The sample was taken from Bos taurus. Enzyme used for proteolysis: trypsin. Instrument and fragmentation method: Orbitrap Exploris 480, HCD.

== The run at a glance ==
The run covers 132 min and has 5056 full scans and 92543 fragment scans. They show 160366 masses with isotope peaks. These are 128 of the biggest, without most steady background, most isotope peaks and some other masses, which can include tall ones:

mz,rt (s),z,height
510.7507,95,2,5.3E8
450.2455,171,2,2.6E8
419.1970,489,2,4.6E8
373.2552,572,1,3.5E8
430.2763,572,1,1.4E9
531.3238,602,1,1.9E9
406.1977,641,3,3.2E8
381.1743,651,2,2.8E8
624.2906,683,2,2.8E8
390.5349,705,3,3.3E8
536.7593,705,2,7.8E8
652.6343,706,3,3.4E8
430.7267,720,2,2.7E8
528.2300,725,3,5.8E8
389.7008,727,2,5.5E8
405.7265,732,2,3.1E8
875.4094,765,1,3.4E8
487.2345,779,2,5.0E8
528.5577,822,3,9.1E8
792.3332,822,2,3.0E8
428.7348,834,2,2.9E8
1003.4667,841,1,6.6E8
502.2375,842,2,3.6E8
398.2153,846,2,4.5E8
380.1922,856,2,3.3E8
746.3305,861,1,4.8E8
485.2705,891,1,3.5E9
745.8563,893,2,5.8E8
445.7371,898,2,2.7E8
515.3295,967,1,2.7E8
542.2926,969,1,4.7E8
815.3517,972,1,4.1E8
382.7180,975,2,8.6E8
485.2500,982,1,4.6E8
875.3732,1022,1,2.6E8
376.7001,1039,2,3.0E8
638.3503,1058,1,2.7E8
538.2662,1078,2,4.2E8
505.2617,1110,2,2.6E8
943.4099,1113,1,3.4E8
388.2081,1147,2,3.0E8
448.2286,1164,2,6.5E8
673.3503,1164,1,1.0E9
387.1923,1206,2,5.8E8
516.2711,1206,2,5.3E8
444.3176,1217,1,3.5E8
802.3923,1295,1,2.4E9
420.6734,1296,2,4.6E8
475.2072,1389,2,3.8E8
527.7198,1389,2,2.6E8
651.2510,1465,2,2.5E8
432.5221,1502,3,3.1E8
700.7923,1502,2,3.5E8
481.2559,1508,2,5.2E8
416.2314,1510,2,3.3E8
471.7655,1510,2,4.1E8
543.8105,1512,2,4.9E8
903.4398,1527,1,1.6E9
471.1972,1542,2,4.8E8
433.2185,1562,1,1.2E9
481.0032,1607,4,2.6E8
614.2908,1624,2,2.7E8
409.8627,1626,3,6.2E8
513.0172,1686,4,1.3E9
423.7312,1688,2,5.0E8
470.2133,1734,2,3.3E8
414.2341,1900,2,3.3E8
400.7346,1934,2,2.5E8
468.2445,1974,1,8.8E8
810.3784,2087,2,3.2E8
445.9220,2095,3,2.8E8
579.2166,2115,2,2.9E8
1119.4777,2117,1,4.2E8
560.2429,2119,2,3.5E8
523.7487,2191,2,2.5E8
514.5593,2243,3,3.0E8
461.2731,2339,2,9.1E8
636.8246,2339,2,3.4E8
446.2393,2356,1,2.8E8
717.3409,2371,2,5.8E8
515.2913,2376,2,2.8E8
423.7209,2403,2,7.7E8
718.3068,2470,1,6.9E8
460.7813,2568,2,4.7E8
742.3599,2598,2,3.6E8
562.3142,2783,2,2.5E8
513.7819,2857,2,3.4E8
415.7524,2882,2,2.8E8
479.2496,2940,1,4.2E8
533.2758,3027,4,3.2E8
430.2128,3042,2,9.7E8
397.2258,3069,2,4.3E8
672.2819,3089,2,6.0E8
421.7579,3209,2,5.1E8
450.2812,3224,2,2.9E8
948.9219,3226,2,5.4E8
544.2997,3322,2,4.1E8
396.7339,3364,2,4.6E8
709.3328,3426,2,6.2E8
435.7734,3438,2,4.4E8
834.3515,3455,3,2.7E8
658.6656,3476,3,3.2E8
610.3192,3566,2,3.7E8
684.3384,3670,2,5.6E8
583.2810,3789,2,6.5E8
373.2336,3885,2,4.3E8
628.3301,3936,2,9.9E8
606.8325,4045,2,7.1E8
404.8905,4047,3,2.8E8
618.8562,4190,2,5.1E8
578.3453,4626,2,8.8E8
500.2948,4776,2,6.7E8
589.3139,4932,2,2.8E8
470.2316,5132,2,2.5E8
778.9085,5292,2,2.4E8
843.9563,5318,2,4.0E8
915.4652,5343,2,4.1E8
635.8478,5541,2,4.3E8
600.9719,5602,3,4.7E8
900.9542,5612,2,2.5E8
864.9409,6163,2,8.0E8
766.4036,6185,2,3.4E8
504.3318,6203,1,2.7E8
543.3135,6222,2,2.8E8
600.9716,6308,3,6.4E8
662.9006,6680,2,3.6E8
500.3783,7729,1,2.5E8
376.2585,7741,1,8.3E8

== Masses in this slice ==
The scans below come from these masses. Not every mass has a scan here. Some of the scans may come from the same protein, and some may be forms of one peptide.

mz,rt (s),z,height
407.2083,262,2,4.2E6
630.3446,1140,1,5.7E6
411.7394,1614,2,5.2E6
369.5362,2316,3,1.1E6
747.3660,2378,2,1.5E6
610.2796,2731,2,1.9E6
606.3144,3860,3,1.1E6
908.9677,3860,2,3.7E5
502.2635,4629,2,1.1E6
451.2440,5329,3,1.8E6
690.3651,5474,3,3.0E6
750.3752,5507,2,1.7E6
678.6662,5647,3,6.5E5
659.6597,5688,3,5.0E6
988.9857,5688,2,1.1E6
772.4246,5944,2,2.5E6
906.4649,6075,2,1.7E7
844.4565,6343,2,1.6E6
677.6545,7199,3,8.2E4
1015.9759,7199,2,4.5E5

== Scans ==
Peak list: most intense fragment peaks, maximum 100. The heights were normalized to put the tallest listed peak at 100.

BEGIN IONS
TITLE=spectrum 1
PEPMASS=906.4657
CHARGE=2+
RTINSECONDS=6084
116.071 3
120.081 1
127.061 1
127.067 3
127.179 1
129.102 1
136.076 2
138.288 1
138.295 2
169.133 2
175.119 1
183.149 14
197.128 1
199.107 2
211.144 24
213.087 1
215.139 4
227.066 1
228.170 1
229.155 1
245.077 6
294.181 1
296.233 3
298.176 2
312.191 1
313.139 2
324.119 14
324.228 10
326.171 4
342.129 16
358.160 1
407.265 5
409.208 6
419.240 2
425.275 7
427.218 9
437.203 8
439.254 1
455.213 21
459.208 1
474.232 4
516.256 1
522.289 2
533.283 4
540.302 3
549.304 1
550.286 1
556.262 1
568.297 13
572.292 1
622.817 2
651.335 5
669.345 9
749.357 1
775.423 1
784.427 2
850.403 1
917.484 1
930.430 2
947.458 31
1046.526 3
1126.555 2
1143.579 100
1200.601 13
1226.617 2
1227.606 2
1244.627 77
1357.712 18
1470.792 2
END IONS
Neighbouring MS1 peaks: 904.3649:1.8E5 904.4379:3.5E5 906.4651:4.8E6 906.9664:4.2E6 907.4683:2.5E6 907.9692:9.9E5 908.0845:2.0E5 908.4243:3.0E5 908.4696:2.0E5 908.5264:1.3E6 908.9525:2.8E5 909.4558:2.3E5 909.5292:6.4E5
Likeliest peptide: EDPLLTPVPTSENPFR
Assignment confidence: 60%
Runners-up: EDPLITPVPTSENPFR, 15%
Source protein: Guanine nucleotide-binding protein G(I)/G(S)/G(O) subunit gamma-3 (GNG3, P63214), if the peptide is right
Matched peaks for the leading candidate: [(120.08, "immonium F"), (169.13, "int. PV-CO"), (175.12, "y1"), (183.15, "int. PL-CO"), (197.13, "int. PV"), (199.11, "int. TP"), (211.14, "int. PL"), (213.09, "int. DP"), (215.14, "int. LT"), (227.07, "b2-H2O"), (245.08, "b2"), (294.18, "int. PVP"), (298.18, "int. TPV"), (312.19, "int. LTP"), (324.12, "b3-H2O"), (324.23, "int. PLL"), (326.17, "int. DPL"), (342.13, "b3"), (419.24, "y3"), (425.28, "int. PLLT"), (427.22, "a4"), (437.20, "b4-H2O"), (439.25, "int. DPLL"), (455.21, "b4"), (474.23, "y8++"), (516.26, "y4-NH3"), (533.28, "y4"), (540.30, "a5"), (550.29, "b5-H2O"), (568.30, "b5"), (572.29, "y10++"), (622.82, "y11++"), (651.34, "b6-H2O"), (669.35, "b6"), (749.36, "y6"), (775.42, "y14-H2O++"), (784.43, "y14++"), (850.40, "y7"), (930.43, "y8-NH3"), (947.46, "y8"), (1046.53, "y9"), (1126.56, "y10-NH3"), (1143.58, "y10"), (1226.62, "y11-H2O"), (1227.61, "y11-NH3"), (1244.63, "y11"), (1357.71, "y12"), (1470.79, "y13")]

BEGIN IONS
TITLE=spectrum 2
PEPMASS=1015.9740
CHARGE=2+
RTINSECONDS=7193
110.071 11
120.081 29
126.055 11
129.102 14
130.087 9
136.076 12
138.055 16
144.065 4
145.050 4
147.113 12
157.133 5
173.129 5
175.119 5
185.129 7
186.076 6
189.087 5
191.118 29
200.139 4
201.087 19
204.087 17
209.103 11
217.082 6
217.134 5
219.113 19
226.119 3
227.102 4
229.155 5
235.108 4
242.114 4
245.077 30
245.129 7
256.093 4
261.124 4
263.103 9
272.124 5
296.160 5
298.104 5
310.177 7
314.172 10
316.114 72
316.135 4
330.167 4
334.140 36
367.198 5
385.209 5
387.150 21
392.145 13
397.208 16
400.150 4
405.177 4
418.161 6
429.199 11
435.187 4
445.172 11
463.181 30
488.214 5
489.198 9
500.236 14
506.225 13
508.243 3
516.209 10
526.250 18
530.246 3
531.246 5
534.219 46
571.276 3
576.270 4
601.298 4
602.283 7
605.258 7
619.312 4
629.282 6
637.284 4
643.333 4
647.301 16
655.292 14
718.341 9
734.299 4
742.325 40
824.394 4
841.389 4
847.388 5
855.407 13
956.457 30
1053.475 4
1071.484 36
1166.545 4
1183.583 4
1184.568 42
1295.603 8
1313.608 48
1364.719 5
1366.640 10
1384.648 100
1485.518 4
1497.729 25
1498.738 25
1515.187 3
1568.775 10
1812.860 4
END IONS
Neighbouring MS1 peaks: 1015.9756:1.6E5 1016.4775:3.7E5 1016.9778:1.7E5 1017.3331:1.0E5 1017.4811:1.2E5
Likeliest peptide: AFDEAIAELDTLSEESYK
Assignment confidence: 99%
Source protein: 14-3-3 protein zeta/delta (YWHAZ, P63103)
Matched peaks: [(120.08, "immonium F"), (129.10, "y1-H2O"), (130.09, "y1-NH3"), (136.08, "immonium Y"), (147.11, "y1"), (157.13, "int. AI-CO"), (185.13, "int. AI"), (189.09, "int. DT-CO"), (191.12, "a2"), (201.09, "int. EA"), (217.08, "int. DT"), (219.11, "b2"), (235.11, "int. FD-CO"), (245.08, "int. DE"), (263.10, "int. FD"), (296.16, "int. EAI-H2O"), (298.10, "int. DEA-H2O"), (310.18, "y2"), (314.17, "int. EAI"), (316.11, "int. DEA"), (330.17, "int. LDT"), (334.14, "b3"), (385.21, "int. EAIA"), (392.15, "int. FDE"), (397.21, "y3"), (429.20, "int. DEAI"), (435.19, "a4"), (445.17, "b4-H2O"), (463.18, "b4"), (506.23, "a5"), (508.24, "y4-H2O"), (516.21, "b5-H2O"), (526.25, "y4"), (534.22, "b5"), (619.31, "a6"), (637.28, "y5-H2O"), (647.30, "b6"), (655.29, "y5"), (718.34, "b7"), (742.33, "y6"), (847.39, "b8"), (855.41, "y7"), (956.46, "y8"), (1053.48, "y9-H2O"), (1071.48, "y9"), (1184.57, "y10"), (1295.60, "y11-H2O"), (1313.61, "y11"), (1366.64, "y12-H2O"), (1384.65, "y12"), (1497.73, "y13"), (1498.74, "y13 iso1"), (1568.78, "y14")]

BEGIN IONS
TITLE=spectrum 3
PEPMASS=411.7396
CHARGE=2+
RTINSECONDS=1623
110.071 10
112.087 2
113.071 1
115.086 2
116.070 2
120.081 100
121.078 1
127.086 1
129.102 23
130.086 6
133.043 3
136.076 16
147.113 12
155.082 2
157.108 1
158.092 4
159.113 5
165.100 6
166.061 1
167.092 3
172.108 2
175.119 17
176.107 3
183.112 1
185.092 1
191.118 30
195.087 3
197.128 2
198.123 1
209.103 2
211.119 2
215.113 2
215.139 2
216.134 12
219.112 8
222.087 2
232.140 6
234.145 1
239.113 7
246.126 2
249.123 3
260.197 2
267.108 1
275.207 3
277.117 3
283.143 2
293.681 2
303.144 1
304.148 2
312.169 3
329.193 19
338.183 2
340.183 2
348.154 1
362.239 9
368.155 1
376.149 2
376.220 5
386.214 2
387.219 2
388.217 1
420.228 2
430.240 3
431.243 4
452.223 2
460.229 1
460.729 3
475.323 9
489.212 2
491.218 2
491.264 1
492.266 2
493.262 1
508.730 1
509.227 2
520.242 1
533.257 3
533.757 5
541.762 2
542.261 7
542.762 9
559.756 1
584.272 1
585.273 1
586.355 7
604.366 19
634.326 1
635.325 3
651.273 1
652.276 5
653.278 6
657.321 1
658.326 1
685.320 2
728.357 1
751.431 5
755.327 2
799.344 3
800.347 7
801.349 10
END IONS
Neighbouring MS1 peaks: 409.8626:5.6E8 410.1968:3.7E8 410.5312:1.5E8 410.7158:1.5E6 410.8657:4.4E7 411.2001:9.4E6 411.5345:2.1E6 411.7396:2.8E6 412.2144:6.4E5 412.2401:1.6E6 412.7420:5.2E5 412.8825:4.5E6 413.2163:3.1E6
Likeliest peptide: AFEISKK
Assignment confidence: 99%
Source protein: 14-3-3 protein zeta/delta (YWHAZ, P63103) (or a close relative)
Matched peaks: [(120.08, "immonium F"), (129.10, "y1-H2O"), (130.09, "y1-NH3"), (147.11, "y1"), (191.12, "a2"), (198.12, "int. SK-H2O"), (216.13, "int. SK"), (219.11, "b2"), (249.12, "int. FE-CO"), (275.21, "y2"), (277.12, "int. FE"), (293.68, "y5-H2O++"), (348.15, "b3"), (362.24, "y3"), (376.22, "y6++"), (475.32, "y4"), (586.36, "y5-H2O"), (604.37, "y5"), (751.43, "y6")]

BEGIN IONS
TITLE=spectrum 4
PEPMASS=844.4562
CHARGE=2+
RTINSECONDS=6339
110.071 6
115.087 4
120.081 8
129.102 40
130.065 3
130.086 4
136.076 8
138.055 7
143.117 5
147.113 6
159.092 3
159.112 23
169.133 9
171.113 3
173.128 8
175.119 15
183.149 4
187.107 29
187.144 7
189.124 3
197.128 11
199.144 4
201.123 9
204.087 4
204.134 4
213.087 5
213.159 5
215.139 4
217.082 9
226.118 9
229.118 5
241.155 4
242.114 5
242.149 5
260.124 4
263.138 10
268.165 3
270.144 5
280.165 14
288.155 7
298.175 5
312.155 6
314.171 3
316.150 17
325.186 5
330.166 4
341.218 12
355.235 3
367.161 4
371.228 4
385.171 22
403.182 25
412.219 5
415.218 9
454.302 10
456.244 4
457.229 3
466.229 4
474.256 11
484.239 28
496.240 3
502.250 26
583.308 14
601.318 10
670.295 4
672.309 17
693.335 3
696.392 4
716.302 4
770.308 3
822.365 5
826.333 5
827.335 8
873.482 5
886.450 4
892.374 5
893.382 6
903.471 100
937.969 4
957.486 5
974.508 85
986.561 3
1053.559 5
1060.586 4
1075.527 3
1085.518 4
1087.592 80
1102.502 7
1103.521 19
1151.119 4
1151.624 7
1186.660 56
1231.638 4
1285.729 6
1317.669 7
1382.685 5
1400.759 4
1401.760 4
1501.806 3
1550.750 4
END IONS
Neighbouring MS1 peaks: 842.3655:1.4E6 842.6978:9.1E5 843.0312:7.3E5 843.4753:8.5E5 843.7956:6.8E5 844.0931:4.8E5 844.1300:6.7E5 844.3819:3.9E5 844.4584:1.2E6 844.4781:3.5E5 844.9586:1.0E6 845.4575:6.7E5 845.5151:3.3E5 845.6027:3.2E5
Likeliest peptide: SVTDVVIAPLC(cam)TSIGR
Assignment confidence: 99%
Source protein: Caveolin-2 (CAV2, Q66WT7)
Matched peaks: [(143.12, "int. IG-CO"), (159.11, "a2"), (171.11, "int. IG"), (173.13, "int. VT-CO"), (175.12, "y1"), (187.11, "b2"), (199.14, "int. VV"), (201.12, "int. VT"), (213.16, "int. VI"), (217.08, "int. TD"), (270.14, "b3-H2O"), (288.16, "b3"), (314.17, "int. DVV"), (316.15, "int. VTD"), (385.17, "b4-H2O"), (403.18, "b4"), (415.22, "int. VTDV"), (474.26, "a5"), (484.24, "b5-H2O"), (502.25, "b5"), (583.31, "b6-H2O"), (601.32, "b6"), (693.34, "y6"), (696.39, "b7-H2O"), (886.45, "y8-NH3"), (903.47, "y8"), (957.49, "y9-NH3"), (974.51, "y9"), (1087.59, "y10"), (1186.66, "y11"), (1285.73, "y12"), (1400.76, "y13"), (1401.76, "y13 iso1"), (1501.81, "y14")]

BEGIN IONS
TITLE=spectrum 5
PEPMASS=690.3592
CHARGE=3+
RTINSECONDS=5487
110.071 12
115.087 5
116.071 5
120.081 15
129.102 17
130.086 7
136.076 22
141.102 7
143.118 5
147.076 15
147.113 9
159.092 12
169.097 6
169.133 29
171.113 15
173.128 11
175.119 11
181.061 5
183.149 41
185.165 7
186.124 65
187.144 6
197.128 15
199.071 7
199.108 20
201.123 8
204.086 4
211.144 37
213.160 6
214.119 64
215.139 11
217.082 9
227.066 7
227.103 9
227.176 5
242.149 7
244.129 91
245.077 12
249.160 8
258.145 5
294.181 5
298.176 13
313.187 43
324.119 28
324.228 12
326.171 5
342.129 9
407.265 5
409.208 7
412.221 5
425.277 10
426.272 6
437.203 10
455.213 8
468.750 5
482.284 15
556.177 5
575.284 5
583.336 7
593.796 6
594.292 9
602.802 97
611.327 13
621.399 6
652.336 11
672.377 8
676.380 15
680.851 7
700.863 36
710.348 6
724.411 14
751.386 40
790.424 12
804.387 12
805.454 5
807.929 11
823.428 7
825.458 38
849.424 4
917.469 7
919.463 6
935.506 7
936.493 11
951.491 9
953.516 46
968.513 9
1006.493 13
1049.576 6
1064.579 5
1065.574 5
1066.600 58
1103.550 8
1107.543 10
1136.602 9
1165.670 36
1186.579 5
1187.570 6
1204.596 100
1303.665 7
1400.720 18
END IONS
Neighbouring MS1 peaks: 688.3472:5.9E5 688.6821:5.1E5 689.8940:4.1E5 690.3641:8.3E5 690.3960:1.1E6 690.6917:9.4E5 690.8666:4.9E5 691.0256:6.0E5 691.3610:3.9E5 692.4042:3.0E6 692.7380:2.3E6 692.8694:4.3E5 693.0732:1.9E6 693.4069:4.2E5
Likeliest peptide: EDPLLTPVPTSENPFREK
Assignment confidence: 60%
Runners-up: EDPLITPVPTSENPFREK, 15%
Source protein: Guanine nucleotide-binding protein G(I)/G(S)/G(O) subunit gamma-3 (GNG3, P63214), if the peptide is right
Matched peaks for the leading candidate: [(120.08, "immonium F"), (129.10, "y1-H2O"), (130.09, "y1-NH3"), (147.11, "y1"), (217.08, "a2"), (227.07, "b2-H2O"), (245.08, "b2"), (258.15, "y2-H2O"), (294.18, "int. PVP"), (298.18, "int. TPV"), (324.12, "b3-H2O"), (324.23, "int. PLL"), (326.17, "int. DPL"), (342.13, "b3"), (425.28, "int. PLLT"), (437.20, "b4-H2O"), (455.21, "b4"), (593.80, "y10-H2O++"), (594.29, "y10-NH3++"), (602.80, "y10++"), (621.40, "int. PLLTPV"), (652.34, "y11++"), (676.38, "y5"), (700.86, "y12++"), (751.39, "y13++"), (790.42, "y6"), (807.93, "y14++"), (919.46, "y7"), (1006.49, "y8"), (1107.54, "y9"), (1186.58, "y10-H2O"), (1187.57, "y10-NH3"), (1204.60, "y10"), (1303.67, "y11"), (1400.72, "y12")]

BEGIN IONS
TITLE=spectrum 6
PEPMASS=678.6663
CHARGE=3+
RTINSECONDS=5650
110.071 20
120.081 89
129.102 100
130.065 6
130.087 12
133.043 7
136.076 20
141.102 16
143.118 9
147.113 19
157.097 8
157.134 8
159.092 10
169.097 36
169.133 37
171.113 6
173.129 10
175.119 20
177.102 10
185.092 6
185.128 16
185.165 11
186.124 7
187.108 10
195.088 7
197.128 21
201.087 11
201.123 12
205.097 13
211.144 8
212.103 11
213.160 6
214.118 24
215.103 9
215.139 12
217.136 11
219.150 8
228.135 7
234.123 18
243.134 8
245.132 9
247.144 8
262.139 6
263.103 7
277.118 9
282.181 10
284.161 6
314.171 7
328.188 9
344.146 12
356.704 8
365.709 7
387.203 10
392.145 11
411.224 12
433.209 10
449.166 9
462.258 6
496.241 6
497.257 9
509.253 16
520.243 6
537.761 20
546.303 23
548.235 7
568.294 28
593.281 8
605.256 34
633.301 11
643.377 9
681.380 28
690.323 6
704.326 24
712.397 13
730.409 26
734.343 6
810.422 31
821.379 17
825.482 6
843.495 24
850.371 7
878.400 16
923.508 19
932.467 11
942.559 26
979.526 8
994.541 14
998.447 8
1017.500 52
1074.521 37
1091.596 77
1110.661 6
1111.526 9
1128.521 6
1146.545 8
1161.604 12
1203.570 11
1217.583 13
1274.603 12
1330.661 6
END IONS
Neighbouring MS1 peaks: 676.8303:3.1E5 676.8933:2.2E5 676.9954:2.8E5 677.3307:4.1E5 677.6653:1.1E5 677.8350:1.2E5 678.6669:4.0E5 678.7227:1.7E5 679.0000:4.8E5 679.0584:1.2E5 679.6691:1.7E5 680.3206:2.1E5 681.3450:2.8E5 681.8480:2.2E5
Likeliest peptide: (cam)-VGFEDVIAEPVSTHSFDK
Assignment confidence: 70%
Source protein: Caveolin-2 (CAV2, Q66WT7), if the peptide is right
Matched peaks: [(110.07, "immonium H"), (120.08, "immonium F"), (129.10, "a1"), (130.09, "y1-NH3"), (147.11, "y1"), (157.10, "b1"), (186.12, "a2"), (214.12, "b2"), (262.14, "y2"), (284.16, "int. PVS"), (314.17, "int. IAE"), (328.19, "int. DVI"), (344.15, "int. EDV"), (392.15, "int. FED"), (411.22, "int. IAEP"), (449.17, "int. GFED"), (496.24, "y4"), (509.25, "y9++"), (605.26, "b5"), (633.30, "y5"), (704.33, "b6"), (734.34, "y6"), (821.38, "y7"), (1017.50, "p++"), (1146.55, "y10"), (1217.58, "y11"), (1330.66, "y12")]

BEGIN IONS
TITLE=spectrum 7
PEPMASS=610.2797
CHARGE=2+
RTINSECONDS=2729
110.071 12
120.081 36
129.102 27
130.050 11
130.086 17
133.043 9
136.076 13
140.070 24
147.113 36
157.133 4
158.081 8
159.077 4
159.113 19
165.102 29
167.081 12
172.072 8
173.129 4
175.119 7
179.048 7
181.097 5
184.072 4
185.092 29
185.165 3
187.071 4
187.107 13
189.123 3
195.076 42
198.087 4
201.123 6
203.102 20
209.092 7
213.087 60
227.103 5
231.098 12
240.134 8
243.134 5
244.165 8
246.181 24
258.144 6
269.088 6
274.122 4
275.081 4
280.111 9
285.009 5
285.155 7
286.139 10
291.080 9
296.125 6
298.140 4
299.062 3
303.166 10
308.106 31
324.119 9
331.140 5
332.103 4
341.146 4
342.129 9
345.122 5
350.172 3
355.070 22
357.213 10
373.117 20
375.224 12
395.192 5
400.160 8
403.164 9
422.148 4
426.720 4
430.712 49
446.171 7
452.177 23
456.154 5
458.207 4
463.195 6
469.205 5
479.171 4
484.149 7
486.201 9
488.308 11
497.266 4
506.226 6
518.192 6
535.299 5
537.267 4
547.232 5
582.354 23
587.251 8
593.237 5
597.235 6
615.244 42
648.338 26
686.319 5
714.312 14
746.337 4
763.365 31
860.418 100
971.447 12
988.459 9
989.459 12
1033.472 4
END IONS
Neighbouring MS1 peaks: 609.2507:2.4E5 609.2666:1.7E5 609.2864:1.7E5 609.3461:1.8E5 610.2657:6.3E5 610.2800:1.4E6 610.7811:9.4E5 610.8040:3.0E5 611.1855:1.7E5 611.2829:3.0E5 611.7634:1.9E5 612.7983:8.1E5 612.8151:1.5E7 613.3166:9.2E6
Likeliest peptide: ETEPDC(cam)LEVK
Assignment confidence: 99%
Source protein: Gap junction delta-2 protein (GJD2, Q866T7)
Matched peaks: [(129.10, "y1-H2O"), (130.09, "y1-NH3"), (133.04, "immonium C(cam)"), (147.11, "y1"), (203.10, "a2"), (213.09, "b2-H2O"), (231.10, "b2"), (246.18, "y2"), (342.13, "b3-H2O"), (357.21, "y3-H2O"), (373.12, "int. PDC(cam)"), (375.22, "y3"), (403.16, "int. C(cam)LE"), (430.71, "y7++"), (486.20, "int. PDC(cam)L"), (488.31, "y4"), (518.19, "int. DC(cam)LE"), (615.24, "int. PDC(cam)LE"), (648.34, "y5"), (714.31, "int. PDC(cam)LEV"), (746.34, "y6-NH3"), (763.37, "y6"), (860.42, "y7"), (971.45, "y8-H2O"), (989.46, "y8")]

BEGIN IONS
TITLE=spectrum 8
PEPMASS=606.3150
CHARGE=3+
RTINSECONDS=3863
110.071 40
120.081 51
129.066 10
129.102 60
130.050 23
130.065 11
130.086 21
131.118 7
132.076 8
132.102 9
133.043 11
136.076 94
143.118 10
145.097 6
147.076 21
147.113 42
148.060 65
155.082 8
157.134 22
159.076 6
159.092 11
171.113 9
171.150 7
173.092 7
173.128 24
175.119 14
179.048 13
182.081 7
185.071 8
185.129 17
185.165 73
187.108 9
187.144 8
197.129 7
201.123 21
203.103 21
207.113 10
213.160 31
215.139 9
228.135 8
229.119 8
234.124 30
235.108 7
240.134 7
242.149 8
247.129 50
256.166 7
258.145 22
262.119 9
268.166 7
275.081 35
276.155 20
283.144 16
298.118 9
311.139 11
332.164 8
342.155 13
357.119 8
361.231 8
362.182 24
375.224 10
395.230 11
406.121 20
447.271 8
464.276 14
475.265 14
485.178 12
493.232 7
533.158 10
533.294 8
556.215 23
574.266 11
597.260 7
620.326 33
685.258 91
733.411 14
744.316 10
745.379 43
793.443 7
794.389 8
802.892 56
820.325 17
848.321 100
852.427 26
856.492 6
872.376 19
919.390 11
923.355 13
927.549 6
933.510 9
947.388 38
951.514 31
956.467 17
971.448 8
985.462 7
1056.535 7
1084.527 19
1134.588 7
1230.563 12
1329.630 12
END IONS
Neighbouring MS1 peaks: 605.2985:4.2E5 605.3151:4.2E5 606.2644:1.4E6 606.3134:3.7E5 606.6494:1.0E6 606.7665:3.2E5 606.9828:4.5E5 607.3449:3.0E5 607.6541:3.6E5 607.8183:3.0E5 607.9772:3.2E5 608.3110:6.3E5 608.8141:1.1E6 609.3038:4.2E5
Likeliest peptide: IVDVRDEEQISSAVEK
Assignment confidence: 99%
Source protein: Hydroxysteroid dehydrogenase-like protein 2 (HSDL2, A4FUZ6)
Matched peaks: [(129.10, "y1-H2O"), (130.09, "y1-NH3"), (147.11, "y1"), (185.17, "a2"), (213.16, "b2"), (258.15, "y2-H2O"), (276.16, "y2"), (375.22, "y3"), (533.29, "y5"), (620.33, "y6"), (733.41, "y7"), (745.38, "y13++"), (802.89, "y14++"), (852.43, "y15++"), (956.47, "b8"), (1056.54, "a9"), (1084.53, "b9")]

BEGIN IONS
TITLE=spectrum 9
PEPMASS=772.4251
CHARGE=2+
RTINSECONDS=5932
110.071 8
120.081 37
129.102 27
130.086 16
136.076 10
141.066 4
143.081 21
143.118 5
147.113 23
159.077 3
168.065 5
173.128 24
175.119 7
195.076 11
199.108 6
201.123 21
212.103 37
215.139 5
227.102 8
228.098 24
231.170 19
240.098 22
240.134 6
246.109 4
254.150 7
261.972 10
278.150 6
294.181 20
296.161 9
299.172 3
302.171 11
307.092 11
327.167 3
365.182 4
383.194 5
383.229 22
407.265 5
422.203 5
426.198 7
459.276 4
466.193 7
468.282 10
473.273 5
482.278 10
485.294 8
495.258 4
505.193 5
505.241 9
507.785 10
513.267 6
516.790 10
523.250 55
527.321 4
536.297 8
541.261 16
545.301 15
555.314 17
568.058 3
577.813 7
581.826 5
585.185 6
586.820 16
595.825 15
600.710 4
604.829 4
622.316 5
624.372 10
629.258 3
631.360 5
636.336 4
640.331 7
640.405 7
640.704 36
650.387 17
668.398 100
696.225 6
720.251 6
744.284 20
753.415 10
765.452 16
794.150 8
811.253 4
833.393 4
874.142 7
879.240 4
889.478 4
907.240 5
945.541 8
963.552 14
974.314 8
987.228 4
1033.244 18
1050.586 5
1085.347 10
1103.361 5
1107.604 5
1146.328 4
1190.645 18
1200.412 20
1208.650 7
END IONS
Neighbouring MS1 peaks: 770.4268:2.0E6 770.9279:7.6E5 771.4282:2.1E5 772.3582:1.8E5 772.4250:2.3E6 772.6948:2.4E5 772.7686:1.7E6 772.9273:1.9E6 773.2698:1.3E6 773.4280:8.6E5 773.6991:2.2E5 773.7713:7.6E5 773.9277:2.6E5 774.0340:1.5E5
Likeliest peptide: no peptide assigned

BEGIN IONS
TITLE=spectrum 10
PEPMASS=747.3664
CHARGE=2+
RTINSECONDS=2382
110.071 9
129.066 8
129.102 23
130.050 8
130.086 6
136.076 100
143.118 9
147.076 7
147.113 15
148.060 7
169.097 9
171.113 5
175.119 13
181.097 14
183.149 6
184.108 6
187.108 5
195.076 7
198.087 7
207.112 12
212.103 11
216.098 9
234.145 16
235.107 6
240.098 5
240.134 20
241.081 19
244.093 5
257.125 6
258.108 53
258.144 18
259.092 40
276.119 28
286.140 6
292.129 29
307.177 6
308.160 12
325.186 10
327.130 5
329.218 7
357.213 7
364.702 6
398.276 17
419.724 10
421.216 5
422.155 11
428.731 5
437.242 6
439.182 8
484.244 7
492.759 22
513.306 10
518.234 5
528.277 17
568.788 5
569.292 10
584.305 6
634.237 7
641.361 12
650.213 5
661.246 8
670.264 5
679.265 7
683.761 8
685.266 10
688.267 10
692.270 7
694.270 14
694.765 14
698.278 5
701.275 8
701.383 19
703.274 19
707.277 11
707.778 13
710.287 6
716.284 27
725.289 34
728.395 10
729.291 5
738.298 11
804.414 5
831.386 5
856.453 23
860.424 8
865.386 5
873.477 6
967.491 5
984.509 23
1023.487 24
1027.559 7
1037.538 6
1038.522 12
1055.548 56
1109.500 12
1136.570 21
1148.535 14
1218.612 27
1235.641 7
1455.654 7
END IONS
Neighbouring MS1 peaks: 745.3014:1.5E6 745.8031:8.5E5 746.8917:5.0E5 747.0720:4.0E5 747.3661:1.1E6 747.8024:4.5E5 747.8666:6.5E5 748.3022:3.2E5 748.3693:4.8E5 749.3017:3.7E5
Likeliest peptide: KGIVDQSQQAYQE
Assignment confidence: 99%
Source protein: 14-3-3 protein zeta/delta (YWHAZ, P63103)
Matched peaks: [(130.05, "y1-H2O"), (136.08, "immonium Y"), (143.12, "int. GI-CO"), (148.06, "y1"), (169.10, "b2-NH3"), (171.11, "int. GI"), (198.09, "int. QS-H2O"), (207.11, "int. AY-CO"), (216.10, "int. QS"), (235.11, "int. AY"), (244.09, "int. DQ"), (257.13, "int. QQ"), (258.11, "y2-H2O"), (259.09, "y2-NH3"), (276.12, "y2"), (292.13, "int. YQ"), (364.70, "b7++"), (398.28, "b4"), (419.72, "b8-H2O++"), (422.16, "y3-NH3"), (428.73, "b8++"), (439.18, "y3"), (484.24, "b9-NH3++"), (492.76, "b9++"), (513.31, "b5"), (528.28, "b10++"), (641.36, "b6"), (728.40, "b7"), (856.45, "b8"), (967.49, "b9-NH3"), (984.51, "b9"), (1027.56, "a10"), (1037.54, "b10-H2O"), (1038.52, "b10-NH3"), (1055.55, "b10"), (1218.61, "b11")]

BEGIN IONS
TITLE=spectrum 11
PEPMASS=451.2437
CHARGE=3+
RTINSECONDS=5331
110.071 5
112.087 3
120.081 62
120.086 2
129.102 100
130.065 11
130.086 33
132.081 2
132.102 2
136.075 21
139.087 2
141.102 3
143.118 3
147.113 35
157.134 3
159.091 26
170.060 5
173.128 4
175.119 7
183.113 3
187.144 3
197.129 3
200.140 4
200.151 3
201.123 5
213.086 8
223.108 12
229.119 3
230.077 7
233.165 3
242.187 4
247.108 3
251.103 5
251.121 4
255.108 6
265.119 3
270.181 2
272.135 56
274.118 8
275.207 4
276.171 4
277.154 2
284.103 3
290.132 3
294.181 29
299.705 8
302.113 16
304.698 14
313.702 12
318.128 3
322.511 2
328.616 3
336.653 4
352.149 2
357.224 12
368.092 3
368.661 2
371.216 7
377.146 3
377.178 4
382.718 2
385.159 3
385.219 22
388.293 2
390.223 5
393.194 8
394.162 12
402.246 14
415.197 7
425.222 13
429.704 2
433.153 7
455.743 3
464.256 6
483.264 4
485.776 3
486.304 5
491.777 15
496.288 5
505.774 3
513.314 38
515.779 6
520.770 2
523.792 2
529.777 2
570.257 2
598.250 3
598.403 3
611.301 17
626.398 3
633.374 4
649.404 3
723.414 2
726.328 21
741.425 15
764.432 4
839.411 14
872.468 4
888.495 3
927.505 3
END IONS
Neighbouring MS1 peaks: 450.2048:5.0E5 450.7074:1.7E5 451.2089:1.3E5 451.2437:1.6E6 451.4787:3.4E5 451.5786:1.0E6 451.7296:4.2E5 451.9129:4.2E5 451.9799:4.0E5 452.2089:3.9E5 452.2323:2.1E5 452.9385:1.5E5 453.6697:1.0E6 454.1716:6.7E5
Likeliest peptide: unassigned

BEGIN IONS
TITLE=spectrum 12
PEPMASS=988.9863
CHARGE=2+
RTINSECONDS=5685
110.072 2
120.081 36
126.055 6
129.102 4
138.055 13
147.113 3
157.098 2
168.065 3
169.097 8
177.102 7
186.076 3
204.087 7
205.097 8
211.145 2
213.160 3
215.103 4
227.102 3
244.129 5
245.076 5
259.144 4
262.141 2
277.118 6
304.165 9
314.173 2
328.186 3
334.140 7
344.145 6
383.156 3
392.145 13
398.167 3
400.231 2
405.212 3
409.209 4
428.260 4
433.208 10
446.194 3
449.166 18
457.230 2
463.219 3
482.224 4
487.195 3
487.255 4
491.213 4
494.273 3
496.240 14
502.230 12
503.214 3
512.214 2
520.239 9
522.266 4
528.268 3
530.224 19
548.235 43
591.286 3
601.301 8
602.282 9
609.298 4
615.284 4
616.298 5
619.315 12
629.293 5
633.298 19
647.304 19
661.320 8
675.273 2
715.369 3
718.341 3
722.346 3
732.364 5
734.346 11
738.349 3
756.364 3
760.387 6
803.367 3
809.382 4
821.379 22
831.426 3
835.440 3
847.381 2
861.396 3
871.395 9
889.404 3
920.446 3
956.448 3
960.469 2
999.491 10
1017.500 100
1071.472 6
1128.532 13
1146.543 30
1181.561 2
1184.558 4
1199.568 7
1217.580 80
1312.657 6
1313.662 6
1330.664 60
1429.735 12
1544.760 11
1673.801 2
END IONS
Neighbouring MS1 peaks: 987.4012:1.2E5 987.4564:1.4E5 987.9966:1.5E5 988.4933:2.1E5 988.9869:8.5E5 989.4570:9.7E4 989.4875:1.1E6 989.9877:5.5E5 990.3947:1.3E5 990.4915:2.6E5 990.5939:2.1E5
Likeliest peptide: VGFEDVIAEPVSTHSFDK
Assignment confidence: 99%
Source protein: Caveolin-2 (CAV2, Q66WT7)
Matched peaks: [(110.07, "immonium H"), (120.08, "immonium F"), (129.10, "a2"), (147.11, "y1"), (157.10, "b2"), (177.10, "int. GF-CO"), (205.10, "int. GF"), (213.16, "int. VI"), (215.10, "int. DV"), (227.10, "int. EP"), (244.13, "y2-H2O"), (245.08, "int. ED"), (262.14, "y2"), (277.12, "int. FE"), (304.17, "b3"), (314.17, "int. IAE"), (328.19, "int. DVI"), (334.14, "int. GFE"), (344.15, "int. EDV"), (392.15, "int. FED"), (405.21, "a4"), (409.21, "y3"), (433.21, "b4"), (449.17, "int. GFED"), (457.23, "int. EDVI"), (487.20, "int. HSFD"), (491.21, "int. FEDV"), (496.24, "y4"), (520.24, "a5"), (522.27, "int. PVSTH"), (530.22, "b5-H2O"), (548.24, "b5"), (609.30, "y11++"), (615.28, "y5-H2O"), (629.29, "b6-H2O"), (633.30, "y5"), (647.30, "b6"), (715.37, "y13++"), (732.36, "b14-H2O++"), (734.35, "y6"), (760.39, "b7"), (803.37, "y7-H2O"), (821.38, "y7"), (831.43, "b8"), (920.45, "y8"), (960.47, "b9"), (999.49, "y9-H2O"), (1017.50, "y9"), (1128.53, "y10-H2O"), (1146.54, "y10"), (1199.57, "y11-H2O"), (1217.58, "y11"), (1312.66, "y12-H2O"), (1313.66, "y12-H2O iso1"), (1330.66, "y12"), (1429.74, "y13"), (1544.76, "y14"), (1673.80, "y15")]

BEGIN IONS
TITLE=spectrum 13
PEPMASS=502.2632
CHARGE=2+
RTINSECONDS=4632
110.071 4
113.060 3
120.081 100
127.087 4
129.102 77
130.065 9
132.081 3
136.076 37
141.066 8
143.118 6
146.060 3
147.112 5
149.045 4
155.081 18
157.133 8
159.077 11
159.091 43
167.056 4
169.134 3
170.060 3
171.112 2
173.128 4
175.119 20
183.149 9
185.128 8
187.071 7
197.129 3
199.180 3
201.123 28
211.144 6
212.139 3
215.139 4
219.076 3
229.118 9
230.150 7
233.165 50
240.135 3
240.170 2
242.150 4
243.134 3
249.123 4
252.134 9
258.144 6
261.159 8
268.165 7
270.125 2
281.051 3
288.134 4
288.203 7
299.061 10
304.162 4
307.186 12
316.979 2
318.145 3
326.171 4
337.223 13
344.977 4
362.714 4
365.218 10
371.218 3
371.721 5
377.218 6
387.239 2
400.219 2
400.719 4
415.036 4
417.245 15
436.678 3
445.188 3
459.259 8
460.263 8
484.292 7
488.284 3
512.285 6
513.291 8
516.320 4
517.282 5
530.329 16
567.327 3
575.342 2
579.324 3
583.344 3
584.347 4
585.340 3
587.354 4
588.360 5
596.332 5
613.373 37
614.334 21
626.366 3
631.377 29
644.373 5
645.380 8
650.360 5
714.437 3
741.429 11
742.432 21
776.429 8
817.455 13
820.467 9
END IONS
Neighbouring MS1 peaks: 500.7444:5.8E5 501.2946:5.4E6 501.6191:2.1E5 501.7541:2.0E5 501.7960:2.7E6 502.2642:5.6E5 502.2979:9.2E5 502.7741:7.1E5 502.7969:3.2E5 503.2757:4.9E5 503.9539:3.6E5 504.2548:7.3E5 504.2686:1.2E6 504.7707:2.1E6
Likeliest peptide: GEWTILER
Assignment confidence: 99%
Source protein: Gap junction delta-2 protein (GJD2, Q866T7)
Matched peaks: [(159.08, "a2"), (159.09, "immonium W"), (175.12, "y1"), (187.07, "b2"), (304.16, "y2"), (307.19, "y5-H2O++"), (400.22, "y3-NH3"), (400.72, "y6-NH3++"), (417.25, "y3"), (530.33, "y4"), (613.37, "y5-H2O"), (631.38, "y5"), (817.46, "y6")]

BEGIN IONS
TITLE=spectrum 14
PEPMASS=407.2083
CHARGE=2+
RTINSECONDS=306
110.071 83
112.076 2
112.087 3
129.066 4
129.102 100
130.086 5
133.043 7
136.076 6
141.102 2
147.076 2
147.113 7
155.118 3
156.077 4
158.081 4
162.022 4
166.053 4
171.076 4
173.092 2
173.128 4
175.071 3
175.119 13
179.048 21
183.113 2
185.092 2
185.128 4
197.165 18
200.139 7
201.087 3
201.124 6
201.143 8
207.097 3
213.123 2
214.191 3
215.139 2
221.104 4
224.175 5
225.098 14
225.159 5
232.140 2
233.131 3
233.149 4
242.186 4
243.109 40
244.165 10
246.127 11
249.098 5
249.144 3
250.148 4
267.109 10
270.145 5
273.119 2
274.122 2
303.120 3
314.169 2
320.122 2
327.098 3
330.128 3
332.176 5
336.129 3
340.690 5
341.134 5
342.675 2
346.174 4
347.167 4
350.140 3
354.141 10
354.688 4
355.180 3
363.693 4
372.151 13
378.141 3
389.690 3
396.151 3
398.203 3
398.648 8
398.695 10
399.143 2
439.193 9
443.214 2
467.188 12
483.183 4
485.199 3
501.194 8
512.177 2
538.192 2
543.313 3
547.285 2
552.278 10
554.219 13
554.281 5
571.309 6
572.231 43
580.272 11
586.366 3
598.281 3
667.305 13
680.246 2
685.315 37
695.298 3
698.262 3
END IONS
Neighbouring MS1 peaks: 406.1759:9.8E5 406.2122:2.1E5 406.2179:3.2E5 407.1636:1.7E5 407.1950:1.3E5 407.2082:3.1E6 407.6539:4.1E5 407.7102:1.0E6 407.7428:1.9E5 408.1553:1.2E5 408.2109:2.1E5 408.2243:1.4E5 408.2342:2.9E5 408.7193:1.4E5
Likeliest peptide: not identified

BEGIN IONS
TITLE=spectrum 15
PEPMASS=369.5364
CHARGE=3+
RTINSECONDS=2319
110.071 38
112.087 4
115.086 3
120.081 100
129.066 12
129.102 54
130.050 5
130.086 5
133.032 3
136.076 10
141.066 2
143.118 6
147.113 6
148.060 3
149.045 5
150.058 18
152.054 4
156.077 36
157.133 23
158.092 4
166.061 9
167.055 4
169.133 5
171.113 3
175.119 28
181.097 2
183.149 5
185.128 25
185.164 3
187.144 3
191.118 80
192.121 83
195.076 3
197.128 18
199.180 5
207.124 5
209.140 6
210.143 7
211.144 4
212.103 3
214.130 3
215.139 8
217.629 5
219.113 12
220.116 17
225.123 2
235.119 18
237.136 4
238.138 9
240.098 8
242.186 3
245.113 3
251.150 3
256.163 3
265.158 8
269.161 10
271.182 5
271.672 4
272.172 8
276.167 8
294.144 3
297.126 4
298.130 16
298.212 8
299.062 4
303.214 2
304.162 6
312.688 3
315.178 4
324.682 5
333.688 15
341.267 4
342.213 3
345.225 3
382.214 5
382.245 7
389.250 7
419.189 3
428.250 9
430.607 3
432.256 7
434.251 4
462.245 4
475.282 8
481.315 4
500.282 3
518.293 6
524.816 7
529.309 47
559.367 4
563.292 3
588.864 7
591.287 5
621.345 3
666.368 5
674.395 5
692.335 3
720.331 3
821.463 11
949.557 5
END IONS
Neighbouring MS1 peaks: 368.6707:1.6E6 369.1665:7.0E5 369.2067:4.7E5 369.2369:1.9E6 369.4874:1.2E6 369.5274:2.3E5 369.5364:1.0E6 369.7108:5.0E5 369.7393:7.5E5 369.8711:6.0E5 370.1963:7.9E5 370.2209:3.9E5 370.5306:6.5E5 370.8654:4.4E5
Likeliest peptide: ELTPHPSGLR
Assignment confidence: 99%
Source protein: Gap junction delta-2 protein (GJD2, Q866T7)
Matched peaks: [(110.07, "immonium H"), (112.09, "immonium R-NH3"), (158.09, "y1-NH3"), (175.12, "y1"), (215.14, "a2"), (225.12, "b2-H2O"), (265.16, "y5++"), (324.68, "y6-H2O++"), (333.69, "y6++"), (345.23, "y3"), (382.21, "y7++"), (432.26, "y4"), (529.31, "y5"), (666.37, "y6")]

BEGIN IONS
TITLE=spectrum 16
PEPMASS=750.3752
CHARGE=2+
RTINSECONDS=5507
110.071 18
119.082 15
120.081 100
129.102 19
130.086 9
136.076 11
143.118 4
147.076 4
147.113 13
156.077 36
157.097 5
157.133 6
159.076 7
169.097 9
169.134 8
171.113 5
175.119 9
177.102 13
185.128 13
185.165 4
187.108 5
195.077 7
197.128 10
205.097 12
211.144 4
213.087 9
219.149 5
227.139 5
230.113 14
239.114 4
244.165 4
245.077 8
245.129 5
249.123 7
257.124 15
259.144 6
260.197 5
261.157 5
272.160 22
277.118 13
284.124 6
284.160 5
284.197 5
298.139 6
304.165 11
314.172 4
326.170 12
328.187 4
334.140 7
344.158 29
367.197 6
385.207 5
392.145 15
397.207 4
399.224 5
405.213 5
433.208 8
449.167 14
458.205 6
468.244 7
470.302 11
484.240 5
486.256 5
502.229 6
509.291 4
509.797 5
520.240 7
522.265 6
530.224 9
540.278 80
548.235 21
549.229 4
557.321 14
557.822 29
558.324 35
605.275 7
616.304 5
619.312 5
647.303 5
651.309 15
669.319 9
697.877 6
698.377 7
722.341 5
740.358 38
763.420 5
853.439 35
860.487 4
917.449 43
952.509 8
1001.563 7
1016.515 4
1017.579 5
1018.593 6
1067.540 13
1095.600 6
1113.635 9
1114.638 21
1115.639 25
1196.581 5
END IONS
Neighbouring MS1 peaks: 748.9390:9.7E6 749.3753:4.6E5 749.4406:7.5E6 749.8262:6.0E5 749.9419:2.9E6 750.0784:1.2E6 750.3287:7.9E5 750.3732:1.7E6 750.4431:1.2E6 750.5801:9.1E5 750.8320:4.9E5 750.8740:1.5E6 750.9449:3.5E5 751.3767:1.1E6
Against scan 12, the neutral mass is about 477.22 Da lighter. The peaks in common include that scan's b2, b3, b4, b5 and b6. Moved by the same mass: that scan's y5 to 156.08 (y1 here), y6 to 257.12 (y2 here), y7 to 344.16 (y3 here), y9 to 540.28 (y5 here), y10 to 669.32 (y6 here).
Likeliest peptide: VGFEDVIAEPVSTH
Assignment confidence: 99%
Source protein: Caveolin-2 (CAV2, Q66WT7)
Matched peaks: [(110.07, "immonium H"), (120.08, "immonium F"), (129.10, "a2"), (156.08, "y1"), (157.10, "b2"), (157.13, "int. IA-CO"), (169.10, "int. VS-H2O"), (169.13, "int. PV-CO"), (177.10, "int. GF-CO"), (185.13, "int. IA"), (187.11, "int. VS"), (197.13, "int. PV"), (205.10, "int. GF"), (239.11, "y2-H2O"), (245.08, "int. ED"), (249.12, "int. FE-CO"), (257.12, "y2"), (277.12, "int. FE"), (284.16, "int. PVS"), (284.20, "int. VIA"), (298.14, "int. AEP"), (304.17, "b3"), (314.17, "int. IAE"), (326.17, "int. EPV"), (328.19, "int. DVI"), (334.14, "int. GFE"), (344.16, "y3"), (385.21, "int. PVST"), (392.15, "int. FED"), (397.21, "int. AEPV"), (399.22, "int. DVIA"), (405.21, "a4"), (433.21, "b4"), (449.17, "int. GFED"), (520.24, "a5"), (522.27, "y5-H2O"), (530.22, "b5-H2O"), (540.28, "y5"), (548.24, "b5"), (619.31, "a6"), (647.30, "b6"), (651.31, "y6-H2O"), (669.32, "y6"), (722.34, "y7-H2O"), (740.36, "y7"), (853.44, "y8"), (952.51, "y9"), (1067.54, "y10"), (1196.58, "y11")]

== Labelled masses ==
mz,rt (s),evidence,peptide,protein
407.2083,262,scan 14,unassigned,-
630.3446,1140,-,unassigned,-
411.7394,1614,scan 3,AFEISKK,YWHAZ (or a close relative)
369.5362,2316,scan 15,ELTPHPSGLR,GJD2
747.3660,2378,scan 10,KGIVDQSQQAYQE,YWHAZ
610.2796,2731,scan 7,ETEPDC(cam)LEVK,GJD2
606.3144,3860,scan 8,IVDVRDEEQISSAVEK,HSDL2
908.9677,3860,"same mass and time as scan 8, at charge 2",IVDVRDEEQISSAVEK,HSDL2
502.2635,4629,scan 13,GEWTILER,GJD2
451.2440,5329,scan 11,unassigned,-
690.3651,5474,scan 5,EDPLLTPVPTSENPFREK (uncertain),"GNG3, if the peptide is right"
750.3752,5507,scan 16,VGFEDVIAEPVSTH,CAV2
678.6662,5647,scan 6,(cam)-VGFEDVIAEPVSTHSFDK (uncertain),"CAV2, if the peptide is right"
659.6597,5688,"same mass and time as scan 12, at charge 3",VGFEDVIAEPVSTHSFDK,CAV2
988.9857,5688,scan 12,VGFEDVIAEPVSTHSFDK,CAV2
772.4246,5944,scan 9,unassigned,-
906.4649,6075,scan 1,EDPLLTPVPTSENPFR (uncertain),"GNG3, if the peptide is right"
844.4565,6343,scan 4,SVTDVVIAPLC(cam)TSIGR,CAV2
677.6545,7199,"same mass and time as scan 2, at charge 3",AFDEAIAELDTLSEESYK,YWHAZ
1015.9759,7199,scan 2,AFDEAIAELDTLSEESYK,YWHAZ

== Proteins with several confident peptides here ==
- Scans 2, 3 and 10: 3 peptides of 14-3-3 protein zeta/delta (YWHAZ, P63103). These scans cover residues 139-158 and 195-212 of its 245 residues. 1 of the peptides could also come from a close relative.
- Scans 4, 12 and 16: 3 peptides of Caveolin-2 (CAV2, Q66WT7). These scans cover residues 51-68 and 135-150 of its 162 residues. Scan 6 may belong here too.
- Scans 7, 13 and 15: 3 peptides of Gap junction delta-2 protein (GJD2, Q866T7). These scans cover residues 2-9 and 163-182 of its 321 residues.